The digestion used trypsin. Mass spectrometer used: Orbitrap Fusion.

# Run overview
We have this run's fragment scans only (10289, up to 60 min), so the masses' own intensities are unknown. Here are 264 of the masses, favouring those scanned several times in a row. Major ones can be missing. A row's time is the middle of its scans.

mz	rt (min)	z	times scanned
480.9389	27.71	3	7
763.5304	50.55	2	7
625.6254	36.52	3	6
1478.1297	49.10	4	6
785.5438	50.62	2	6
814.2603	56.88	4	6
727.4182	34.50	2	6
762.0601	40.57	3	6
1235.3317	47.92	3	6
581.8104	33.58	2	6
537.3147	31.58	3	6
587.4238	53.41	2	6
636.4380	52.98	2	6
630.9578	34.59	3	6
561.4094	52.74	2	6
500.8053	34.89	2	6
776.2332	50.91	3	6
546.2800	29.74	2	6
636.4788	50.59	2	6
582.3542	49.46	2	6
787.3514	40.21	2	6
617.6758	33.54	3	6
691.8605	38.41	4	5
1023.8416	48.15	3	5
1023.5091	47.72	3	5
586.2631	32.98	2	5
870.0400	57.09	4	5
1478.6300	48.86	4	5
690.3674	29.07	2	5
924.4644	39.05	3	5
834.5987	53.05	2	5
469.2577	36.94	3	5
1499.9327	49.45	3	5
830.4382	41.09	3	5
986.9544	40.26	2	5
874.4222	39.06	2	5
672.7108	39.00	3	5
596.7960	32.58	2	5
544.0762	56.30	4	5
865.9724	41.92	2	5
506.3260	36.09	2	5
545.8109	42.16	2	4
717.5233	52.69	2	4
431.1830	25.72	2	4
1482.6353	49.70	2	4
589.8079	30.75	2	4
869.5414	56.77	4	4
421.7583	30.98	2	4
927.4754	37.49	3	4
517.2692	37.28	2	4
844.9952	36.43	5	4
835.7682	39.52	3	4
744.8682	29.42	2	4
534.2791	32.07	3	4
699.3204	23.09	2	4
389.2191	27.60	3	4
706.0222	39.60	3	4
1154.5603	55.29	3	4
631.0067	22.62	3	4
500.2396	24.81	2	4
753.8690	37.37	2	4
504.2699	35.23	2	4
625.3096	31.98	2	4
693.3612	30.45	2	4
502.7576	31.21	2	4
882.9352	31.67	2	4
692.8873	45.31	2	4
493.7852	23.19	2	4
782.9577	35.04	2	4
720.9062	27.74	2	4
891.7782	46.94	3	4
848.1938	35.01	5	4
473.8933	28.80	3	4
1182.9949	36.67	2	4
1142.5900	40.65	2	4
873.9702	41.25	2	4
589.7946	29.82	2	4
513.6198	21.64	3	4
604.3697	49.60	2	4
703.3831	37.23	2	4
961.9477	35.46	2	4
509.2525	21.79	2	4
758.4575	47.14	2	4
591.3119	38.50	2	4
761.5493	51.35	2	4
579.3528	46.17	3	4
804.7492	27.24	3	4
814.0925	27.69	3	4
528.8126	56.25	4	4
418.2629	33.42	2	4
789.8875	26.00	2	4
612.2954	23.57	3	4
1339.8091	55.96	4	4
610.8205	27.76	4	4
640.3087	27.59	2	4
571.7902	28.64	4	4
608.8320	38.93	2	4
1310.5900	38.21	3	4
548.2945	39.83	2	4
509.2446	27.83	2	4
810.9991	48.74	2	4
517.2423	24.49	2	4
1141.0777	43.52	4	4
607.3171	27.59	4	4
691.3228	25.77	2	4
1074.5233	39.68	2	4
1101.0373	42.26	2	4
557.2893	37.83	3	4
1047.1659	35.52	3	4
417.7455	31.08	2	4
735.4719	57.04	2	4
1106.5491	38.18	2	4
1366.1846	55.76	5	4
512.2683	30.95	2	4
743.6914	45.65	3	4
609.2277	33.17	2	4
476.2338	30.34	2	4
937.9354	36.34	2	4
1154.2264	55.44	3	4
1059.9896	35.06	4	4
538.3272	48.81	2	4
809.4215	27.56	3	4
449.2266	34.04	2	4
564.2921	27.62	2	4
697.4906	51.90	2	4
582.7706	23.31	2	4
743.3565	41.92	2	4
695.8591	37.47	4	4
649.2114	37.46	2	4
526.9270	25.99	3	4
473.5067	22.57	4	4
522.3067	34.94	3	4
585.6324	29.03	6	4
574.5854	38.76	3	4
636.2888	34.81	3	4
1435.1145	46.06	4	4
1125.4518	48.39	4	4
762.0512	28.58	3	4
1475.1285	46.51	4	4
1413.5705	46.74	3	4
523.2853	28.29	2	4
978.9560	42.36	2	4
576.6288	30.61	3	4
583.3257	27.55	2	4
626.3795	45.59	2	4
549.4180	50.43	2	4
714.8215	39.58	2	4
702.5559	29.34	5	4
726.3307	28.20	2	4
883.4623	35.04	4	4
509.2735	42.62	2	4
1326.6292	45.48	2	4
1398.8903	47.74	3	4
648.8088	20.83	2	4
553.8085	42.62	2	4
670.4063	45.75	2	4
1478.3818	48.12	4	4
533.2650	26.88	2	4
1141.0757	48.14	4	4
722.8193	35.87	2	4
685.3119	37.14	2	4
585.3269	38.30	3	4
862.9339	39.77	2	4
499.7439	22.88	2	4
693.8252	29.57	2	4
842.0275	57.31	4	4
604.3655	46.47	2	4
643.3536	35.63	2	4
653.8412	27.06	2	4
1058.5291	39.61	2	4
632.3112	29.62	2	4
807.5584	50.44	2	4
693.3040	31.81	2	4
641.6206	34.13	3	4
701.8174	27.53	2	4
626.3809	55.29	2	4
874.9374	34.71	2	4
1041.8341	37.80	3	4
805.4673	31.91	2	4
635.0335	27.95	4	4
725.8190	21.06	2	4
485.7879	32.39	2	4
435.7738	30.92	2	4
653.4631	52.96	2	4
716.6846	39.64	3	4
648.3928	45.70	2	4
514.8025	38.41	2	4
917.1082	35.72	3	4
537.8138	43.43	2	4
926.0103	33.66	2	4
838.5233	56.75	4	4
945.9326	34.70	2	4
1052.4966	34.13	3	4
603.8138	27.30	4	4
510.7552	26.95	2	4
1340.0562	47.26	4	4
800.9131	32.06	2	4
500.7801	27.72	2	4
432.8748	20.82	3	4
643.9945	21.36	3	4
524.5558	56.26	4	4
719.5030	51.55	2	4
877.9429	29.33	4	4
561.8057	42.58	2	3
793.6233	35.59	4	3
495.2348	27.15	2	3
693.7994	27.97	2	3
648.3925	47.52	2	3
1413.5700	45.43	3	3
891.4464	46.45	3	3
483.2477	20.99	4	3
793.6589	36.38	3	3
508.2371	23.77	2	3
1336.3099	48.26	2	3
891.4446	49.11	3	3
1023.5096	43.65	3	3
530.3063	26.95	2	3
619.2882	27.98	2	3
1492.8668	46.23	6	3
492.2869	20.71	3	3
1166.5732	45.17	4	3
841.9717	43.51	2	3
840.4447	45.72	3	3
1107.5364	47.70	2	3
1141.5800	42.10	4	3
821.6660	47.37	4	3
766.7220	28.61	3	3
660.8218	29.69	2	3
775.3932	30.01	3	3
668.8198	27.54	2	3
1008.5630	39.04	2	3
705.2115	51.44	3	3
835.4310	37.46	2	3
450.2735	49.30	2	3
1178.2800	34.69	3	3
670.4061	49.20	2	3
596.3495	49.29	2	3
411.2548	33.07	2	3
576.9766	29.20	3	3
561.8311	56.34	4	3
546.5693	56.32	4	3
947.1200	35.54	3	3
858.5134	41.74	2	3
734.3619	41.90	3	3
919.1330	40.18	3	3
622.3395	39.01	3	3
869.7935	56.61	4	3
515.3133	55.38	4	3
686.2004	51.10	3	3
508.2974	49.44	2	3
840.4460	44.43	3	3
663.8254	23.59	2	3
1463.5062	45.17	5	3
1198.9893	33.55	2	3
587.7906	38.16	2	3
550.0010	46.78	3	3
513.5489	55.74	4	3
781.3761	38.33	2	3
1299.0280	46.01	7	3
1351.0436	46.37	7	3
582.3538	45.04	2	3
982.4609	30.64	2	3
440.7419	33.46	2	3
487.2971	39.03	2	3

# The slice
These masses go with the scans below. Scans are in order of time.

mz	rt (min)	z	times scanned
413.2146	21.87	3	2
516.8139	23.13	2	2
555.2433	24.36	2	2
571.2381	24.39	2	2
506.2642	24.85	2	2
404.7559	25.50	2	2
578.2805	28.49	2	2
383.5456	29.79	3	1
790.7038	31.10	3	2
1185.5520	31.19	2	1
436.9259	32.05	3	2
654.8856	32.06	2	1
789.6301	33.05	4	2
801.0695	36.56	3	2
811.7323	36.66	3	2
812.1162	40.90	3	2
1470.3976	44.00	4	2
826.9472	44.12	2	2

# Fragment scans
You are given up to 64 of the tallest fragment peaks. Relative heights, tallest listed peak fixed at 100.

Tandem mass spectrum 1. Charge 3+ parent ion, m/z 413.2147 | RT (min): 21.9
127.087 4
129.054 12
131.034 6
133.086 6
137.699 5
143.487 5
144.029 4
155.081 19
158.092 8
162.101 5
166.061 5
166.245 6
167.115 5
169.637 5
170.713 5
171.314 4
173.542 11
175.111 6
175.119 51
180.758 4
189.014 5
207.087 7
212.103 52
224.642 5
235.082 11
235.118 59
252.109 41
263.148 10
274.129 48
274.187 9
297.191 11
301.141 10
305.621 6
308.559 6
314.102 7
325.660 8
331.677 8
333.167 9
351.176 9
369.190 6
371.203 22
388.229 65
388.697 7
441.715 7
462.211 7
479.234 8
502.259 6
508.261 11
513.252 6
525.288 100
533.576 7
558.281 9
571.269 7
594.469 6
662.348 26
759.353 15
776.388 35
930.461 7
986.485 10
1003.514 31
Peak assignments:
127.087 int PG-CO
155.081 int PG
158.092 y1-NH3
175.119 y1
212.103 int PGG
235.118 b2
252.109 int NH
263.148 y4^2
274.129 b3-H2O
274.187 y2
331.677 y5^2
351.176 int HNV
371.203 y3-NH3
388.229 y3
388.697 y6^2
502.259 y9^2
508.261 y4-NH3
525.288 y4
558.281 b6-H2O
662.348 y5
776.388 y6
986.485 y9-NH3
1003.514 y9
Possible peptides:
- HPGGLNHHNVR - 99%

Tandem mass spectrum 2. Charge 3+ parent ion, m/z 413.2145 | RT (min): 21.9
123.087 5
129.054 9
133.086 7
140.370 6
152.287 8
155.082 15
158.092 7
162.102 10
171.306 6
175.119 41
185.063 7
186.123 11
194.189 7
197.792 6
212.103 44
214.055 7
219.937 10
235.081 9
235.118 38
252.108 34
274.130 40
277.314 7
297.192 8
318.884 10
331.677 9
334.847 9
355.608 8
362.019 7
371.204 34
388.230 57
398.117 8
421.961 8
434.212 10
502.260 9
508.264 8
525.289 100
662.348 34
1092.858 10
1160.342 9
Same precursor as scan 1 and at about the same time. Shared peaks include that scan's b2, y1, y3, y4, y5, y5^2 and y9^2.
Peak assignments:
155.082 int PG
158.092 y1-NH3
175.119 y1
212.103 int PGG
235.118 b2
252.108 int NH
274.130 b3-H2O
331.677 y5^2
371.204 y3-NH3
388.230 y3
502.260 y9^2
508.264 y4-NH3
525.289 y4
662.348 y5
Possible peptides:
- HPGGLNHHNVR - 99%

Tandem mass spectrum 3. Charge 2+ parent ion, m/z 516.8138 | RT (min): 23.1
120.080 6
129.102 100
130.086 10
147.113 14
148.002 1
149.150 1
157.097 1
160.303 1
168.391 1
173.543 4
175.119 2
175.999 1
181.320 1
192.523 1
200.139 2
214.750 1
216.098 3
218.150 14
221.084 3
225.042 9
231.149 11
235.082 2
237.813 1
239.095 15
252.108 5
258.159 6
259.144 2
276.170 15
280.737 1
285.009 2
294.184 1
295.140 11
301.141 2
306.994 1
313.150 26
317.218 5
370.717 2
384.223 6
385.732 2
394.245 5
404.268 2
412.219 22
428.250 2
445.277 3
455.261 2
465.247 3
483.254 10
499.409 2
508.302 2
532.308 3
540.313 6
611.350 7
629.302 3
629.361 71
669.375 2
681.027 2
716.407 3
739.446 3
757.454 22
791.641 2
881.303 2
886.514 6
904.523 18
Peak assignments:
120.080 F immonium
129.102 y1-H2O
130.086 y1-NH3
147.113 y1
200.139 y2-H2O
216.098 int SQ
218.150 y2
258.159 b2-H2O
259.144 b2-NH3
276.170 b2
295.140 int PSQ-H2O
313.150 int PSQ
317.218 y3
370.717 y7-NH3^2
404.268 b3
412.219 int PSQV
428.250 y4-NH3
445.277 y4
483.254 int PSQVA
508.302 parent-NH3^2
532.308 y5
611.350 y6-H2O
629.361 y6
716.407 b6
739.446 y7-H2O
757.454 y7
886.514 b8
904.523 y8
Possible peptides:
- KFKPSQVAK - 99%

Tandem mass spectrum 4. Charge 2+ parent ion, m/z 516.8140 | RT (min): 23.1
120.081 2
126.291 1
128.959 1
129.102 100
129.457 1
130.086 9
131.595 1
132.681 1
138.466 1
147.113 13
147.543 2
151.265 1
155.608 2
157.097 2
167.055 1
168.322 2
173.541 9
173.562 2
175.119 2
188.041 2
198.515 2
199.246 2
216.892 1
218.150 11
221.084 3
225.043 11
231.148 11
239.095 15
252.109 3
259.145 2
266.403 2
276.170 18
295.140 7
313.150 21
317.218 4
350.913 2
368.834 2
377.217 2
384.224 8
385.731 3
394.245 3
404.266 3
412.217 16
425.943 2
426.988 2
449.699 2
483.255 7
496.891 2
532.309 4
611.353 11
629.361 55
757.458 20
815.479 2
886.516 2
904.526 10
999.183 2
Same precursor as scan 3 and at about the same time. The peaks in common include scan 3's b8, y1, y2, y3, y5, y6, y7 and y8.
Peak assignments:
120.081 F immonium
129.102 y1-H2O
130.086 y1-NH3
147.113 y1
218.150 y2
259.145 b2-NH3
276.170 b2
295.140 int PSQ-H2O
313.150 int PSQ
317.218 y3
404.266 b3
412.217 int PSQV
483.255 int PSQVA
532.309 y5
611.353 y6-H2O
629.361 y6
757.458 y7
815.479 b7
886.516 b8
904.526 y8
Possible peptides:
- KFKPSQVAK - 99%

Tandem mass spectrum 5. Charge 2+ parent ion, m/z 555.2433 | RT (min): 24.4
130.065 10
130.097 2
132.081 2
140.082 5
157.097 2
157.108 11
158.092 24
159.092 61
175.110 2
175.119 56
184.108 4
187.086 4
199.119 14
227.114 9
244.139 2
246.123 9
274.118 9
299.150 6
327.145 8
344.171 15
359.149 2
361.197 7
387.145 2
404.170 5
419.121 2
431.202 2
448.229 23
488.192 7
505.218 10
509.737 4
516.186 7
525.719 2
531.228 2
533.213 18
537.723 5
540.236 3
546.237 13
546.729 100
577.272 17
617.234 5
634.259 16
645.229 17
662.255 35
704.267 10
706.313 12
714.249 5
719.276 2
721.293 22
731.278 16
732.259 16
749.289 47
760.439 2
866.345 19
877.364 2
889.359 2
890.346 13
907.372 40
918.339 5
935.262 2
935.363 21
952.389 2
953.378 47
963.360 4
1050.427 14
Peak assignments:
157.108 y1-H2O
158.092 y1-NH3
159.092 W immonium
175.119 y1
227.114 b2-NH3
244.139 b2
246.123 int SW-CO
274.118 int SW
344.171 y2-NH3
361.197 y2
387.145 b3-NH3
404.170 b3
419.121 int C(cam)EE
431.202 y3-NH3
448.229 y3
505.218 a4
516.186 b4-NH3
533.213 b4
546.237 parent-H2O^2
546.729 parent-NH3^2
577.272 y4
634.259 a5
645.229 b5-NH3
662.255 b5
706.313 y5
721.293 a6
731.278 b6-H2O
732.259 b6-NH3
749.289 b6
866.345 y6
907.372 a7
918.339 b7-NH3
935.363 b7
953.378 y7
Possible peptides:
- RSC(cam)EESWR - 99%

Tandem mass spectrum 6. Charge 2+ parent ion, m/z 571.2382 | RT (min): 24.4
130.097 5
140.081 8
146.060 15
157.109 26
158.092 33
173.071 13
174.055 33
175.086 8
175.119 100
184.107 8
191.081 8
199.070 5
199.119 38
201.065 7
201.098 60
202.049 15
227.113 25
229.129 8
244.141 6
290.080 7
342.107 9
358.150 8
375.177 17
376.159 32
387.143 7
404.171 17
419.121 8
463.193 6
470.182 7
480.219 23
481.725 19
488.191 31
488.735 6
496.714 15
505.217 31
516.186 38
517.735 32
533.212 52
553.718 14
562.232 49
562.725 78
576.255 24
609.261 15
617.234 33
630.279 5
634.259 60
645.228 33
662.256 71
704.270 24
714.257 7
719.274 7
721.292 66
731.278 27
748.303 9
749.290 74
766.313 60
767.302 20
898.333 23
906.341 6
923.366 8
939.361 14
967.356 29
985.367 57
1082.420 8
Relative to scan 5, this peptide measures about 31.99 Da heavier. Shared peaks include that scan's b2, b3, b4, b5, b6 and y1. Shifted by that mass: that scan's b7 to 967.356, y3 to 480.219, y4 to 609.261, y6 to 898.333, y7 to 985.367.
Peak assignments:
157.109 y1-H2O
158.092 y1-NH3
175.119 y1
227.113 b2-NH3
244.141 b2
290.080 int C(cam)E
375.177 y2-H2O
376.159 y2-NH3
387.143 b3-NH3
404.171 b3
419.121 int C(cam)EE
463.193 y3-NH3
480.219 y3
505.217 a4
516.186 b4-NH3
533.212 b4
562.232 parent-H2O^2
562.725 parent-NH3^2
609.261 y4
634.259 a5
645.228 b5-NH3
662.256 b5
721.292 a6
731.278 b6-H2O
749.290 b6
898.333 y6
939.361 a7
967.356 b7
985.367 y7
Possible peptides:
- RSC(cam)EESW(diox)R - 90%

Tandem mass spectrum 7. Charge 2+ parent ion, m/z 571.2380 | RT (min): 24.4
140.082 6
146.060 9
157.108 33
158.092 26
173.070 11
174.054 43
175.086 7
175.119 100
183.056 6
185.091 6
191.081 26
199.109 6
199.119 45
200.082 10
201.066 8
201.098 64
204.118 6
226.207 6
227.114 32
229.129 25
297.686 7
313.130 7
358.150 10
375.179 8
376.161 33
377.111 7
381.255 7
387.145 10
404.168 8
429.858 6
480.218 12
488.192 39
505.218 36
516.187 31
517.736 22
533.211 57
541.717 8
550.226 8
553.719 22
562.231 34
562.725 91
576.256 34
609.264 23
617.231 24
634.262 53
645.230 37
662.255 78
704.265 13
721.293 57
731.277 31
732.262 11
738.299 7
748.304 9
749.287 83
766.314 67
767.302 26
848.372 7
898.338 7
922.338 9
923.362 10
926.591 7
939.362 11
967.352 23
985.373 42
The same precursor as scan 6 and at about the same time. Recurring here: that scan's b5, b6, b7, y1, y3, y4, y6 and y7.
Peak assignments:
157.108 y1-H2O
158.092 y1-NH3
175.119 y1
227.114 b2-NH3
375.179 y2-H2O
376.161 y2-NH3
377.111 int SC(cam)E
387.145 b3-NH3
404.168 b3
480.218 y3
505.218 a4
516.187 b4-NH3
533.211 b4
562.231 parent-H2O^2
562.725 parent-NH3^2
609.264 y4
634.262 a5
645.230 b5-NH3
662.255 b5
721.293 y5-NH3
731.277 b6-H2O
732.262 b6-NH3
738.299 y5
749.287 b6
898.338 y6
939.362 a7
967.352 b7
985.373 y7
Possible peptides:
- RSC(cam)EESW(diox)R - 90%

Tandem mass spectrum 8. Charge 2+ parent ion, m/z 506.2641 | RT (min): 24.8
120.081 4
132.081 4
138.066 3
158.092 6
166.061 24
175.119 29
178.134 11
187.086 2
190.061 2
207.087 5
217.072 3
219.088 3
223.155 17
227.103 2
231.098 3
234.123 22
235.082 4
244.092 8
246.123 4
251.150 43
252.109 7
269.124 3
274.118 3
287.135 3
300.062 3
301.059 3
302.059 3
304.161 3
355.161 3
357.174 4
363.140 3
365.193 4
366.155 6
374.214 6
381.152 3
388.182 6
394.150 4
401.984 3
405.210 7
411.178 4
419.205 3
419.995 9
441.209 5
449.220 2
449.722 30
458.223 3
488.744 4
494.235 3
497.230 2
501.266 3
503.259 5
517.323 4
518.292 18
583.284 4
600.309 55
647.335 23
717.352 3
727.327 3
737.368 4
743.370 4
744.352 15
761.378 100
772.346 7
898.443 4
Peak assignments:
158.092 y1-NH3
175.119 y1
223.155 a2
231.098 int TE
244.092 int NE
251.150 b2
252.109 int HN
287.135 y2-NH3
304.161 y2
357.174 int NEL
363.140 int HNE-H2O
365.193 b3
381.152 int HNE
388.182 y3-NH3
405.210 y3
419.205 b7^2
441.209 y7-NH3^2
449.722 y7^2
458.223 int NELT
494.235 b4
501.266 y4-NH3
518.292 y4
647.335 y5
743.370 y6-H2O
744.352 y6-NH3
761.378 y6
898.443 y7
Possible peptides:
- LHNELTER - 98%

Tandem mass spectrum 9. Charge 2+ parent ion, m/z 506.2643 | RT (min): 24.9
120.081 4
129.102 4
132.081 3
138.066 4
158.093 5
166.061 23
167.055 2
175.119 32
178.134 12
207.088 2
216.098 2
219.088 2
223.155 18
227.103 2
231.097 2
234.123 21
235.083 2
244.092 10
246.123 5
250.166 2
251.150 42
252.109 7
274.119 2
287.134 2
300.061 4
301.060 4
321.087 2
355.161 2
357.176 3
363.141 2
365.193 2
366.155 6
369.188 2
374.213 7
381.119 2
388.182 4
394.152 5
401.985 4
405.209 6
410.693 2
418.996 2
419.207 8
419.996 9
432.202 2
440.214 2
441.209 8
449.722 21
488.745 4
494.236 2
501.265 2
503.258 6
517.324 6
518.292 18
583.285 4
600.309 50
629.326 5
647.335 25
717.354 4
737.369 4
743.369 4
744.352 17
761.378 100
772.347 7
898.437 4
Same precursor as scan 8 and at about the same time. The peaks in common include scan 8's b7^2, y1, y3, y4, y5, y6, y7 and y7^2.
Peak assignments:
158.093 y1-NH3
175.119 y1
216.098 int NE-CO
223.155 a2
231.097 int TE
244.092 int NE
251.150 b2
252.109 int HN
287.134 y2-NH3
357.176 int NEL
365.193 b3
388.182 y3-NH3
405.209 y3
410.693 b7-NH3^2
419.207 b7^2
441.209 y7-NH3^2
449.722 y7^2
494.236 b4
501.265 y4-NH3
518.292 y4
629.326 y5-H2O
647.335 y5
743.369 y6-H2O
744.352 y6-NH3
761.378 y6
898.437 y7
Possible peptides:
- LHNELTER - 99%

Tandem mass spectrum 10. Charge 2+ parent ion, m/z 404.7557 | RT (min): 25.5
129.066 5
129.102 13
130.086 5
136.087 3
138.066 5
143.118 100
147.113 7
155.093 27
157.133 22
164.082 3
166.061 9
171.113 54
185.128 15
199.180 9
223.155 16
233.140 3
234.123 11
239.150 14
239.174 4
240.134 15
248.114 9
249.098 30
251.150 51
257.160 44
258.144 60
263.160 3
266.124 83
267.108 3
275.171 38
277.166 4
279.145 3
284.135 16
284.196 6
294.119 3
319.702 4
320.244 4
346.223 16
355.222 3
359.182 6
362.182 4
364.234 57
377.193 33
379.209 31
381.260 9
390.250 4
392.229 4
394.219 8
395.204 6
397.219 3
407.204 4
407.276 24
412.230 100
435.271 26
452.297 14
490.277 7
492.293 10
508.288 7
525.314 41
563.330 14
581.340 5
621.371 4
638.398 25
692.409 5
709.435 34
Peak assignments:
129.102 y1-H2O
130.086 y1-NH3
143.118 a2
147.113 y1
157.133 int AL-CO
171.113 b2
185.128 int AL
223.155 int LH-CO
251.150 int LH
257.160 y2-H2O
258.144 y2-NH3
263.160 y4^2
266.124 int HQ
275.171 y2
284.196 b3
319.702 y5^2
355.222 y6^2
364.234 int LLH
379.209 int LHQ
394.219 y3-H2O
395.204 y3-NH3
412.230 y3
435.271 int ALLH
492.293 int LLHQ
508.288 y4-NH3
525.314 y4
621.371 y5-NH3
638.398 y5
692.409 y6-NH3
709.435 y6
Possible peptides:
- VALLHQK - 99%

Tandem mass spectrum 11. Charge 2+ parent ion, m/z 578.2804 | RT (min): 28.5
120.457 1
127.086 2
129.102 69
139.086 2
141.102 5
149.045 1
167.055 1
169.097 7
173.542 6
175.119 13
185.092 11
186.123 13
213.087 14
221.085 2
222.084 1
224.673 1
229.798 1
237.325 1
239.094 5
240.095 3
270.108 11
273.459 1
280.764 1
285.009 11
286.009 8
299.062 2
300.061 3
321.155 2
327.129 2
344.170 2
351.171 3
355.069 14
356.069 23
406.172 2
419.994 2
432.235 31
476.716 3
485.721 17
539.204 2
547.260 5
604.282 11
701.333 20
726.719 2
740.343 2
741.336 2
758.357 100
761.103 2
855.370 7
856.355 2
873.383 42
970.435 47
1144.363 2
Peak assignments:
169.097 b2-NH3
175.119 y1
185.092 int PD-CO
186.123 b2
213.087 int PD
270.108 int PDG
327.129 int DGPG
344.170 y2-NH3
351.171 y6^2
432.235 y3
476.716 y9-H2O^2
485.721 y9^2
547.260 y4
604.282 y5
701.333 y6
740.343 y7-H2O
741.336 y7-NH3
758.357 y7
855.370 y8-H2O
856.355 y8-NH3
873.383 y8
970.435 y9
Possible peptides:
- GKPDGPGDAWR - 99%

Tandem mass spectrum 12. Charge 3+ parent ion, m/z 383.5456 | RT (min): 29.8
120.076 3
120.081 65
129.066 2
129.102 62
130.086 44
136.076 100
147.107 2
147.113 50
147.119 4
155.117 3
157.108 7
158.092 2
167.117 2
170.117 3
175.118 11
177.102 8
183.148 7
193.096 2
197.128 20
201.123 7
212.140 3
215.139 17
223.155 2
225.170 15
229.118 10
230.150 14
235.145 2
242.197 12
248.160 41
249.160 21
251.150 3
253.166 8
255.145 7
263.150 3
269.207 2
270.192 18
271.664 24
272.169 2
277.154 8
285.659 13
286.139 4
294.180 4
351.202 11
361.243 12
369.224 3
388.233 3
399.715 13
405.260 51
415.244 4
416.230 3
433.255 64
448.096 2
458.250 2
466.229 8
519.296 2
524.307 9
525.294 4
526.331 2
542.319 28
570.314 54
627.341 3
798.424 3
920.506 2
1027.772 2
Peak assignments:
120.081 F immonium
129.102 y1-H2O
130.086 y1-NH3
136.076 Y immonium
147.113 y1
201.123 int LD-CO
223.155 int HL-CO
229.118 int LD
242.197 a2
251.150 int HL
253.166 b2-NH3
270.192 b2
277.154 y2-NH3
285.659 b4^2
286.139 int LDG
294.180 y2
351.202 y3
399.715 b6^2
405.260 a3
415.244 b3-H2O
416.230 b3-NH3
433.255 b3
466.229 y4
542.319 a4
570.314 b4
798.424 b6
Possible peptides:
- RLYHLDGFK - 99%

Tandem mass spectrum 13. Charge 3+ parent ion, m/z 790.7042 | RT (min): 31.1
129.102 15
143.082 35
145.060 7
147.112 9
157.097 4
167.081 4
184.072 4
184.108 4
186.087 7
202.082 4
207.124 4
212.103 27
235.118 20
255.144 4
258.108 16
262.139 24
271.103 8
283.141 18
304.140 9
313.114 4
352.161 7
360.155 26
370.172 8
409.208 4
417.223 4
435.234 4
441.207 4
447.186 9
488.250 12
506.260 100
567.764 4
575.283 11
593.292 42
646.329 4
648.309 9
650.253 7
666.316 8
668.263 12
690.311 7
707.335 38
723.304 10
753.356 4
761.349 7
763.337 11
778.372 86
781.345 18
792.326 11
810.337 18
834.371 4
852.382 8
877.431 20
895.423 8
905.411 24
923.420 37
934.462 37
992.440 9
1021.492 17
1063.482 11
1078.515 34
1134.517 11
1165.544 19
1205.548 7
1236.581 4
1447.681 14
Peak assignments:
129.102 y1-H2O
143.082 b2
145.060 int GS
147.112 y1
157.097 int GV
184.072 int NS-H2O
184.108 int PN-CO
186.087 int NA
202.082 int NS
207.124 int PH-CO
212.103 int PN
235.118 int PH
258.108 b3
262.139 y2
283.141 int PNA
360.155 int PFD
370.172 int PNAS
409.208 y3
435.234 int PHSL
447.186 int SPFD
488.250 y4-H2O
506.260 y4
567.764 b12^2
575.283 y5-H2O
593.292 y5
646.329 int PHSLPN
690.311 y6-NH3
707.335 y6
723.304 b8
761.349 y7-NH3
778.372 y7
792.326 b9-H2O
810.337 b9
895.423 a10
905.411 b10-H2O
923.420 b10
934.462 y9
1021.492 y10
1078.515 y11
1134.517 b12
1165.544 y12
1205.548 b13
1236.581 y13
1447.681 y15
Possible peptides:
- AADGSSPHSLPNASGSGVANSPFDK - 99%

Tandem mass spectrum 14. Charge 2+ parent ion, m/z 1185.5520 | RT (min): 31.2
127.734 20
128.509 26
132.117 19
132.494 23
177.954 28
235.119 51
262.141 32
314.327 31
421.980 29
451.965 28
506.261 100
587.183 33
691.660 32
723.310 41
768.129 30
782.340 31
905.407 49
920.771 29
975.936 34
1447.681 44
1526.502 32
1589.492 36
Same neutral mass as scan 13, at another charge and at about the same time. Shared peaks include scan 13's b8, y2, y4 and y15.
Peak assignments:
262.141 y2
506.261 y4
723.310 b8
905.407 b10-H2O
1447.681 y15
Possible peptides:
- AADGSSPHSLPNASGSGVANSPFDK - 60%

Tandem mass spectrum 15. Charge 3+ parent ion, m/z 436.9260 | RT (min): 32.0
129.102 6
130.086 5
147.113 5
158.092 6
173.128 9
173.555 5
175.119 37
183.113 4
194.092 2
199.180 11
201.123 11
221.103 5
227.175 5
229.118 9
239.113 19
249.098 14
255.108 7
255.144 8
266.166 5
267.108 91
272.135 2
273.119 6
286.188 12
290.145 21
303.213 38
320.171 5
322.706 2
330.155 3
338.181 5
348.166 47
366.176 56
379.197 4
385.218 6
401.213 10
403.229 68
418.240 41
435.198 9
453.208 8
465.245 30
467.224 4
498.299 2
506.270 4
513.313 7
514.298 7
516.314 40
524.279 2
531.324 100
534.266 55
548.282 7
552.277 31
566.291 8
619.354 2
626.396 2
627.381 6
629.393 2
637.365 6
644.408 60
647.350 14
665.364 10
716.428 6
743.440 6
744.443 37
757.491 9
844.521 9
Peak assignments:
129.102 y1-H2O
130.086 y1-NH3
147.113 y1
173.128 int SL-CO
183.113 int SL-H2O
199.180 int LL-CO
201.123 int SL
227.175 int LL
229.118 int EV
239.113 a2
249.098 b2-H2O
266.166 y4^2
267.108 b2
272.135 int DR
286.188 y2-NH3
303.213 y2
322.706 y5^2
338.181 a3
348.166 b3-H2O
366.176 b3
385.218 int LDR
401.213 y3-NH3
418.240 y3
465.245 b4
498.299 int LLDR
513.313 y4-H2O
514.298 y4-NH3
524.279 a5
531.324 y4
534.266 b5-H2O
552.277 b5
626.396 y5-H2O
627.381 y5-NH3
637.365 a6
644.408 y5
647.350 b6-H2O
665.364 b6
757.491 y6
844.521 y7
Possible peptides:
- HEVVSLLLDRK - 99%

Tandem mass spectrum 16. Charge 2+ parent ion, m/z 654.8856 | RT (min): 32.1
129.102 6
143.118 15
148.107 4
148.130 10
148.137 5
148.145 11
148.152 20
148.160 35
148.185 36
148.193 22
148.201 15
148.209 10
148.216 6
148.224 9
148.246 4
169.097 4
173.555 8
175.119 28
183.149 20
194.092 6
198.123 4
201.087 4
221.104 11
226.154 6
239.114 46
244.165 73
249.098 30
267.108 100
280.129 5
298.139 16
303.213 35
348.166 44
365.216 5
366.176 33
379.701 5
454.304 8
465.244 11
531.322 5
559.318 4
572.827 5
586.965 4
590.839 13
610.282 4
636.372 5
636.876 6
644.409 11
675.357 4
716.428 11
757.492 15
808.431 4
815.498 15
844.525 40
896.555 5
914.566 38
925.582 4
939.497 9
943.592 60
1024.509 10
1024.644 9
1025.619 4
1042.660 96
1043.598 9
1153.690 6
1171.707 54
The same neutral mass as scan 15, in a different charge state and at about the same time. The peaks in common include scan 15's b2, b3, b4, y2, y4, y5, y6 and y7.
Peak assignments:
129.102 y1-H2O
239.114 a2
249.098 b2-H2O
267.108 b2
303.213 y2
348.166 b3-H2O
366.176 b3
465.244 b4
531.322 y4
572.827 b10-H2O^2
644.409 y5
757.492 y6
844.525 y7
925.582 y8-H2O
943.592 y8
1024.644 y9-H2O
1042.660 y9
1153.690 y10-H2O
1171.707 y10
Possible peptides:
- HEVVSLLLDRK - 99%

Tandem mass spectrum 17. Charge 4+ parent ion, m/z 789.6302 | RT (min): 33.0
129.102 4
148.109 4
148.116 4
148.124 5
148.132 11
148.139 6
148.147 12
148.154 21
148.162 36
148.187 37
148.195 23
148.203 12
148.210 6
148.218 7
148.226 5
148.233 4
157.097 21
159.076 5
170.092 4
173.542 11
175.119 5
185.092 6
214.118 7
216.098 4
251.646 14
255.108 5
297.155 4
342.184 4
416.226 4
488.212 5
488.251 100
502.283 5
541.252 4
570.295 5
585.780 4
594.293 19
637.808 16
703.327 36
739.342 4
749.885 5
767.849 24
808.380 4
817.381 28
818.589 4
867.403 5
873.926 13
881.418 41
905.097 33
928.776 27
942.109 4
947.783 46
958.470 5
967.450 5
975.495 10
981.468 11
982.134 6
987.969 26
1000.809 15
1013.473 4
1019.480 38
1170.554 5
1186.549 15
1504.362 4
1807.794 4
Peak assignments:
129.102 a2
157.097 b2
159.076 int GT
175.119 y1
185.092 int SP
214.118 b3
216.098 int GGT
251.646 y4^2
297.155 b4-H2O
342.184 int PML
416.226 y7^2
488.251 y9^2
502.283 y4
570.295 int PMLVE
585.780 y11-NH3^2
594.293 y11^2
637.808 y12^2
703.327 y13^2
767.849 y14^2
808.380 y15-H2O^2
817.381 y15^2
873.926 y16^2
881.418 y25^3
905.097 y26^3
928.776 y27^3
947.783 y28^3
958.470 y9-NH3
975.495 y9
981.468 y29^3
987.969 y18^2
1019.480 y31^3
1170.554 y11-NH3
1186.549 y22^2
Possible peptides:
- VGGTGAAGGRPGNEPMLVEMSPDGSSLENGRR - 99%

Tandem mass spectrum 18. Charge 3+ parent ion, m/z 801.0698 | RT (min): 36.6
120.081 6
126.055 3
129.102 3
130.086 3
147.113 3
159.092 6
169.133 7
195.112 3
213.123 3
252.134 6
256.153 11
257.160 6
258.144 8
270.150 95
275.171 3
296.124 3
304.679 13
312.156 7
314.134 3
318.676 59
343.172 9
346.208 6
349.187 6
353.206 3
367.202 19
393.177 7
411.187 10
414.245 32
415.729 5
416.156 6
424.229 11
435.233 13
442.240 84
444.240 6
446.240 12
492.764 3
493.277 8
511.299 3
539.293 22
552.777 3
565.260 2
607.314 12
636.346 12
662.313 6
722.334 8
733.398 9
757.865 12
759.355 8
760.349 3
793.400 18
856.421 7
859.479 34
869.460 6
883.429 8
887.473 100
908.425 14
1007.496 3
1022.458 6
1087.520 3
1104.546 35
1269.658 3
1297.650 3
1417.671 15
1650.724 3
Peak assignments:
120.081 F immonium
129.102 y1-H2O
130.086 y1-NH3
147.113 y1
159.092 W immonium
195.112 int PP
252.134 int PPG
257.160 y2-H2O
258.144 y2-NH3
270.150 b5^2
275.171 y2
296.124 int PSE-H2O
312.156 int PVD
314.134 int PSE
318.676 b6^2
343.172 b3
346.208 y3
349.187 int PPPG
367.202 b7^2
411.187 int PPSE
414.245 a4
415.729 b8^2
416.156 int DWN
424.229 b4-H2O
435.233 b9-H2O^2
442.240 b4
444.240 b9^2
446.240 int PPPPG
492.764 b10^2
493.277 y4
511.299 a5
539.293 b5
552.777 y9^2
565.260 int PGPPSE
607.314 y5
636.346 b6
733.398 b7
757.865 y13^2
793.400 y6
859.479 a9
869.460 b9-H2O
883.429 y16^2
887.473 b9
908.425 y7
1007.496 y8
1087.520 y9-NH3
1104.546 y9
1269.658 a13
1297.650 b13
1417.671 y12
Possible peptides:
- ERGVPPPPGPPSEPVDWNFAQK - 99%

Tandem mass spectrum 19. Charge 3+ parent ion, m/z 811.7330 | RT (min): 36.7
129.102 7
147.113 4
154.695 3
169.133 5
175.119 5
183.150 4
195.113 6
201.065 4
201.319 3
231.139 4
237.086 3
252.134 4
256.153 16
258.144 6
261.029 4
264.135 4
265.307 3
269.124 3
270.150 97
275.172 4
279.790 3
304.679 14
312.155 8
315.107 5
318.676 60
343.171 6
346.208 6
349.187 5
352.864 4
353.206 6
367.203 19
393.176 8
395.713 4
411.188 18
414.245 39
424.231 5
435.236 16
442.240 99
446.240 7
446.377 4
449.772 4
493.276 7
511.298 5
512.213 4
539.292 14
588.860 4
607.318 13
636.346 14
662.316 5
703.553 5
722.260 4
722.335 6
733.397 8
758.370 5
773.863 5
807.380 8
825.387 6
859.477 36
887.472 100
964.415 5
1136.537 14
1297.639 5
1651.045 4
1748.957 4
Compared with scan 18, this peptide measures about 31.99 Da heavier. Recurring here: that scan's b7, b7^2, b9, y1, y2, y3, y4 and y5. Moved by the same mass, divided by the ion's charge: scan 18's y6 to 825.387, y9 to 1136.537, y13^2 to 773.863.
Peak assignments:
129.102 y1-H2O
147.113 y1
195.113 int PP
252.134 int PPG
258.144 y2-NH3
269.124 b2-NH3
270.150 b5^2
275.172 y2
312.155 int PVD
318.676 b6^2
343.171 b3
346.208 y3
349.187 int PPPG
367.203 b7^2
411.188 int PPSE
414.245 a4
424.231 b4-H2O
435.236 b9-H2O^2
442.240 b4
446.240 int PPPPG
493.276 y4
511.298 a5
539.292 b5
607.318 y5
636.346 b6
733.397 b7
773.863 y13^2
825.387 y6
859.477 a9
887.472 b9
1136.537 y9
Possible peptides:
- ERGVPPPPGPPSEPVDW(diox)NFAQK - 90%

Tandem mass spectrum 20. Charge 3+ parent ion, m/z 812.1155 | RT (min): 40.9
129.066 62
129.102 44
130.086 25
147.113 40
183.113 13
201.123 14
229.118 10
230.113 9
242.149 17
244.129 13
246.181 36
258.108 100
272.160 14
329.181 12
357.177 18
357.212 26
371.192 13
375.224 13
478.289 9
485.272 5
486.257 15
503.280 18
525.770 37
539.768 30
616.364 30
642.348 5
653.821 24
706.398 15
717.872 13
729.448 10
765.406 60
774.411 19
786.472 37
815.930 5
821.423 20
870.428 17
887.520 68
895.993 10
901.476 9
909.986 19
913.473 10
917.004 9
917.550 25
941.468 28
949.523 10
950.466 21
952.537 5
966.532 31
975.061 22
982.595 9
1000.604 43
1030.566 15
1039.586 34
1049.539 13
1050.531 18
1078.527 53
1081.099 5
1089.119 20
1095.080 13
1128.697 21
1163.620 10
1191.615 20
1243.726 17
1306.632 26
Peak assignments:
129.066 b2
129.102 y1-H2O
130.086 y1-NH3
147.113 y1
201.123 int EV-CO
229.118 int EV
230.113 a3
242.149 int LQ
244.129 int DK
246.181 y2
258.108 b3
272.160 int LTG
329.181 a4
357.177 b4
357.212 y3-H2O
371.192 int LQE
375.224 y3
478.289 int LRAH
485.272 y4-H2O
486.257 y4-NH3
503.280 y4
539.768 b10^2
616.364 y5
653.821 b12^2
717.872 b13^2
729.448 y6
765.406 b14-H2O^2
774.411 b14^2
786.472 y7
815.930 b15-H2O^2
870.428 b8
887.520 y8
901.476 b17-NH3^2
909.986 b17^2
913.473 a9
917.550 y16^2
941.468 b9
966.532 b18^2
975.061 y17^2
982.595 y9-H2O
1000.604 y9
1030.566 b19^2
1039.586 y18^2
1050.531 a10
1078.527 b10
1089.119 y19^2
1095.080 b20^2
1128.697 y10
1163.620 a11
1191.615 b11
1243.726 y11
1306.632 b12
Possible peptides:
- GAEVEDLRAHIDKLTGILQEVK - 99%

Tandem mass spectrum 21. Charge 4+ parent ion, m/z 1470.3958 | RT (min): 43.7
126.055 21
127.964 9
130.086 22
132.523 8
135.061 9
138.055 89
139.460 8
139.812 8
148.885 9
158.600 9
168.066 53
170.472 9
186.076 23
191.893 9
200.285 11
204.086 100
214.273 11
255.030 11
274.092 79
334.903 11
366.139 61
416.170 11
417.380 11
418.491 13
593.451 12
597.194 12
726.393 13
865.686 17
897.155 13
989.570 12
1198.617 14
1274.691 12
Peak assignments: no ion series assigned
Possible peptides: unknown

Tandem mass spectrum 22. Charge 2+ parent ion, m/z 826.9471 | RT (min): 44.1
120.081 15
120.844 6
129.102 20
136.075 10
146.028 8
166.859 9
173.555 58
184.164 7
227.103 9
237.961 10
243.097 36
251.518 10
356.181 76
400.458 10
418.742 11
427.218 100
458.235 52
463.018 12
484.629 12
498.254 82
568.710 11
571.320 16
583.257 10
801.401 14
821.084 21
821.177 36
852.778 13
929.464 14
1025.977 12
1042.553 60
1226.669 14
Peak assignments:
227.103 int PE
243.097 b2
356.181 b3
427.218 b4
458.235 y4
498.254 b5
571.320 y5
801.401 y7
929.464 y8
1042.553 y9
1226.669 y11
Possible peptides:
- (ac)-AELAALLQTEIPEGR - 99%

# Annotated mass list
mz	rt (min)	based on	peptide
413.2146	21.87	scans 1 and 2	HPGGLNHHNVR
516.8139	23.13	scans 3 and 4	KFKPSQVAK
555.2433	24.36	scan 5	RSC(cam)EESWR
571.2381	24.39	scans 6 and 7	RSC(cam)EESW(diox)R
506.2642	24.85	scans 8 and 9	LHNELTER
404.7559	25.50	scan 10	VALLHQK
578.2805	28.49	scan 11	GKPDGPGDAWR
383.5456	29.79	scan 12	RLYHLDGFK
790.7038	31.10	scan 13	AADGSSPHSLPNASGSGVANSPFDK
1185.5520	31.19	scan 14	AADGSSPHSLPNASGSGVANSPFDK (uncertain)
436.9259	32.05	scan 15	HEVVSLLLDRK
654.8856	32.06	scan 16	HEVVSLLLDRK
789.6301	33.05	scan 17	VGGTGAAGGRPGNEPMLVEMSPDGSSLENGRR
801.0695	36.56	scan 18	ERGVPPPPGPPSEPVDWNFAQK
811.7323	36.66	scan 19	ERGVPPPPGPPSEPVDW(diox)NFAQK
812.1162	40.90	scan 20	GAEVEDLRAHIDKLTGILQEVK
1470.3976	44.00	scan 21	not assigned
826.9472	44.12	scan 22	(ac)-AELAALLQTEIPEGR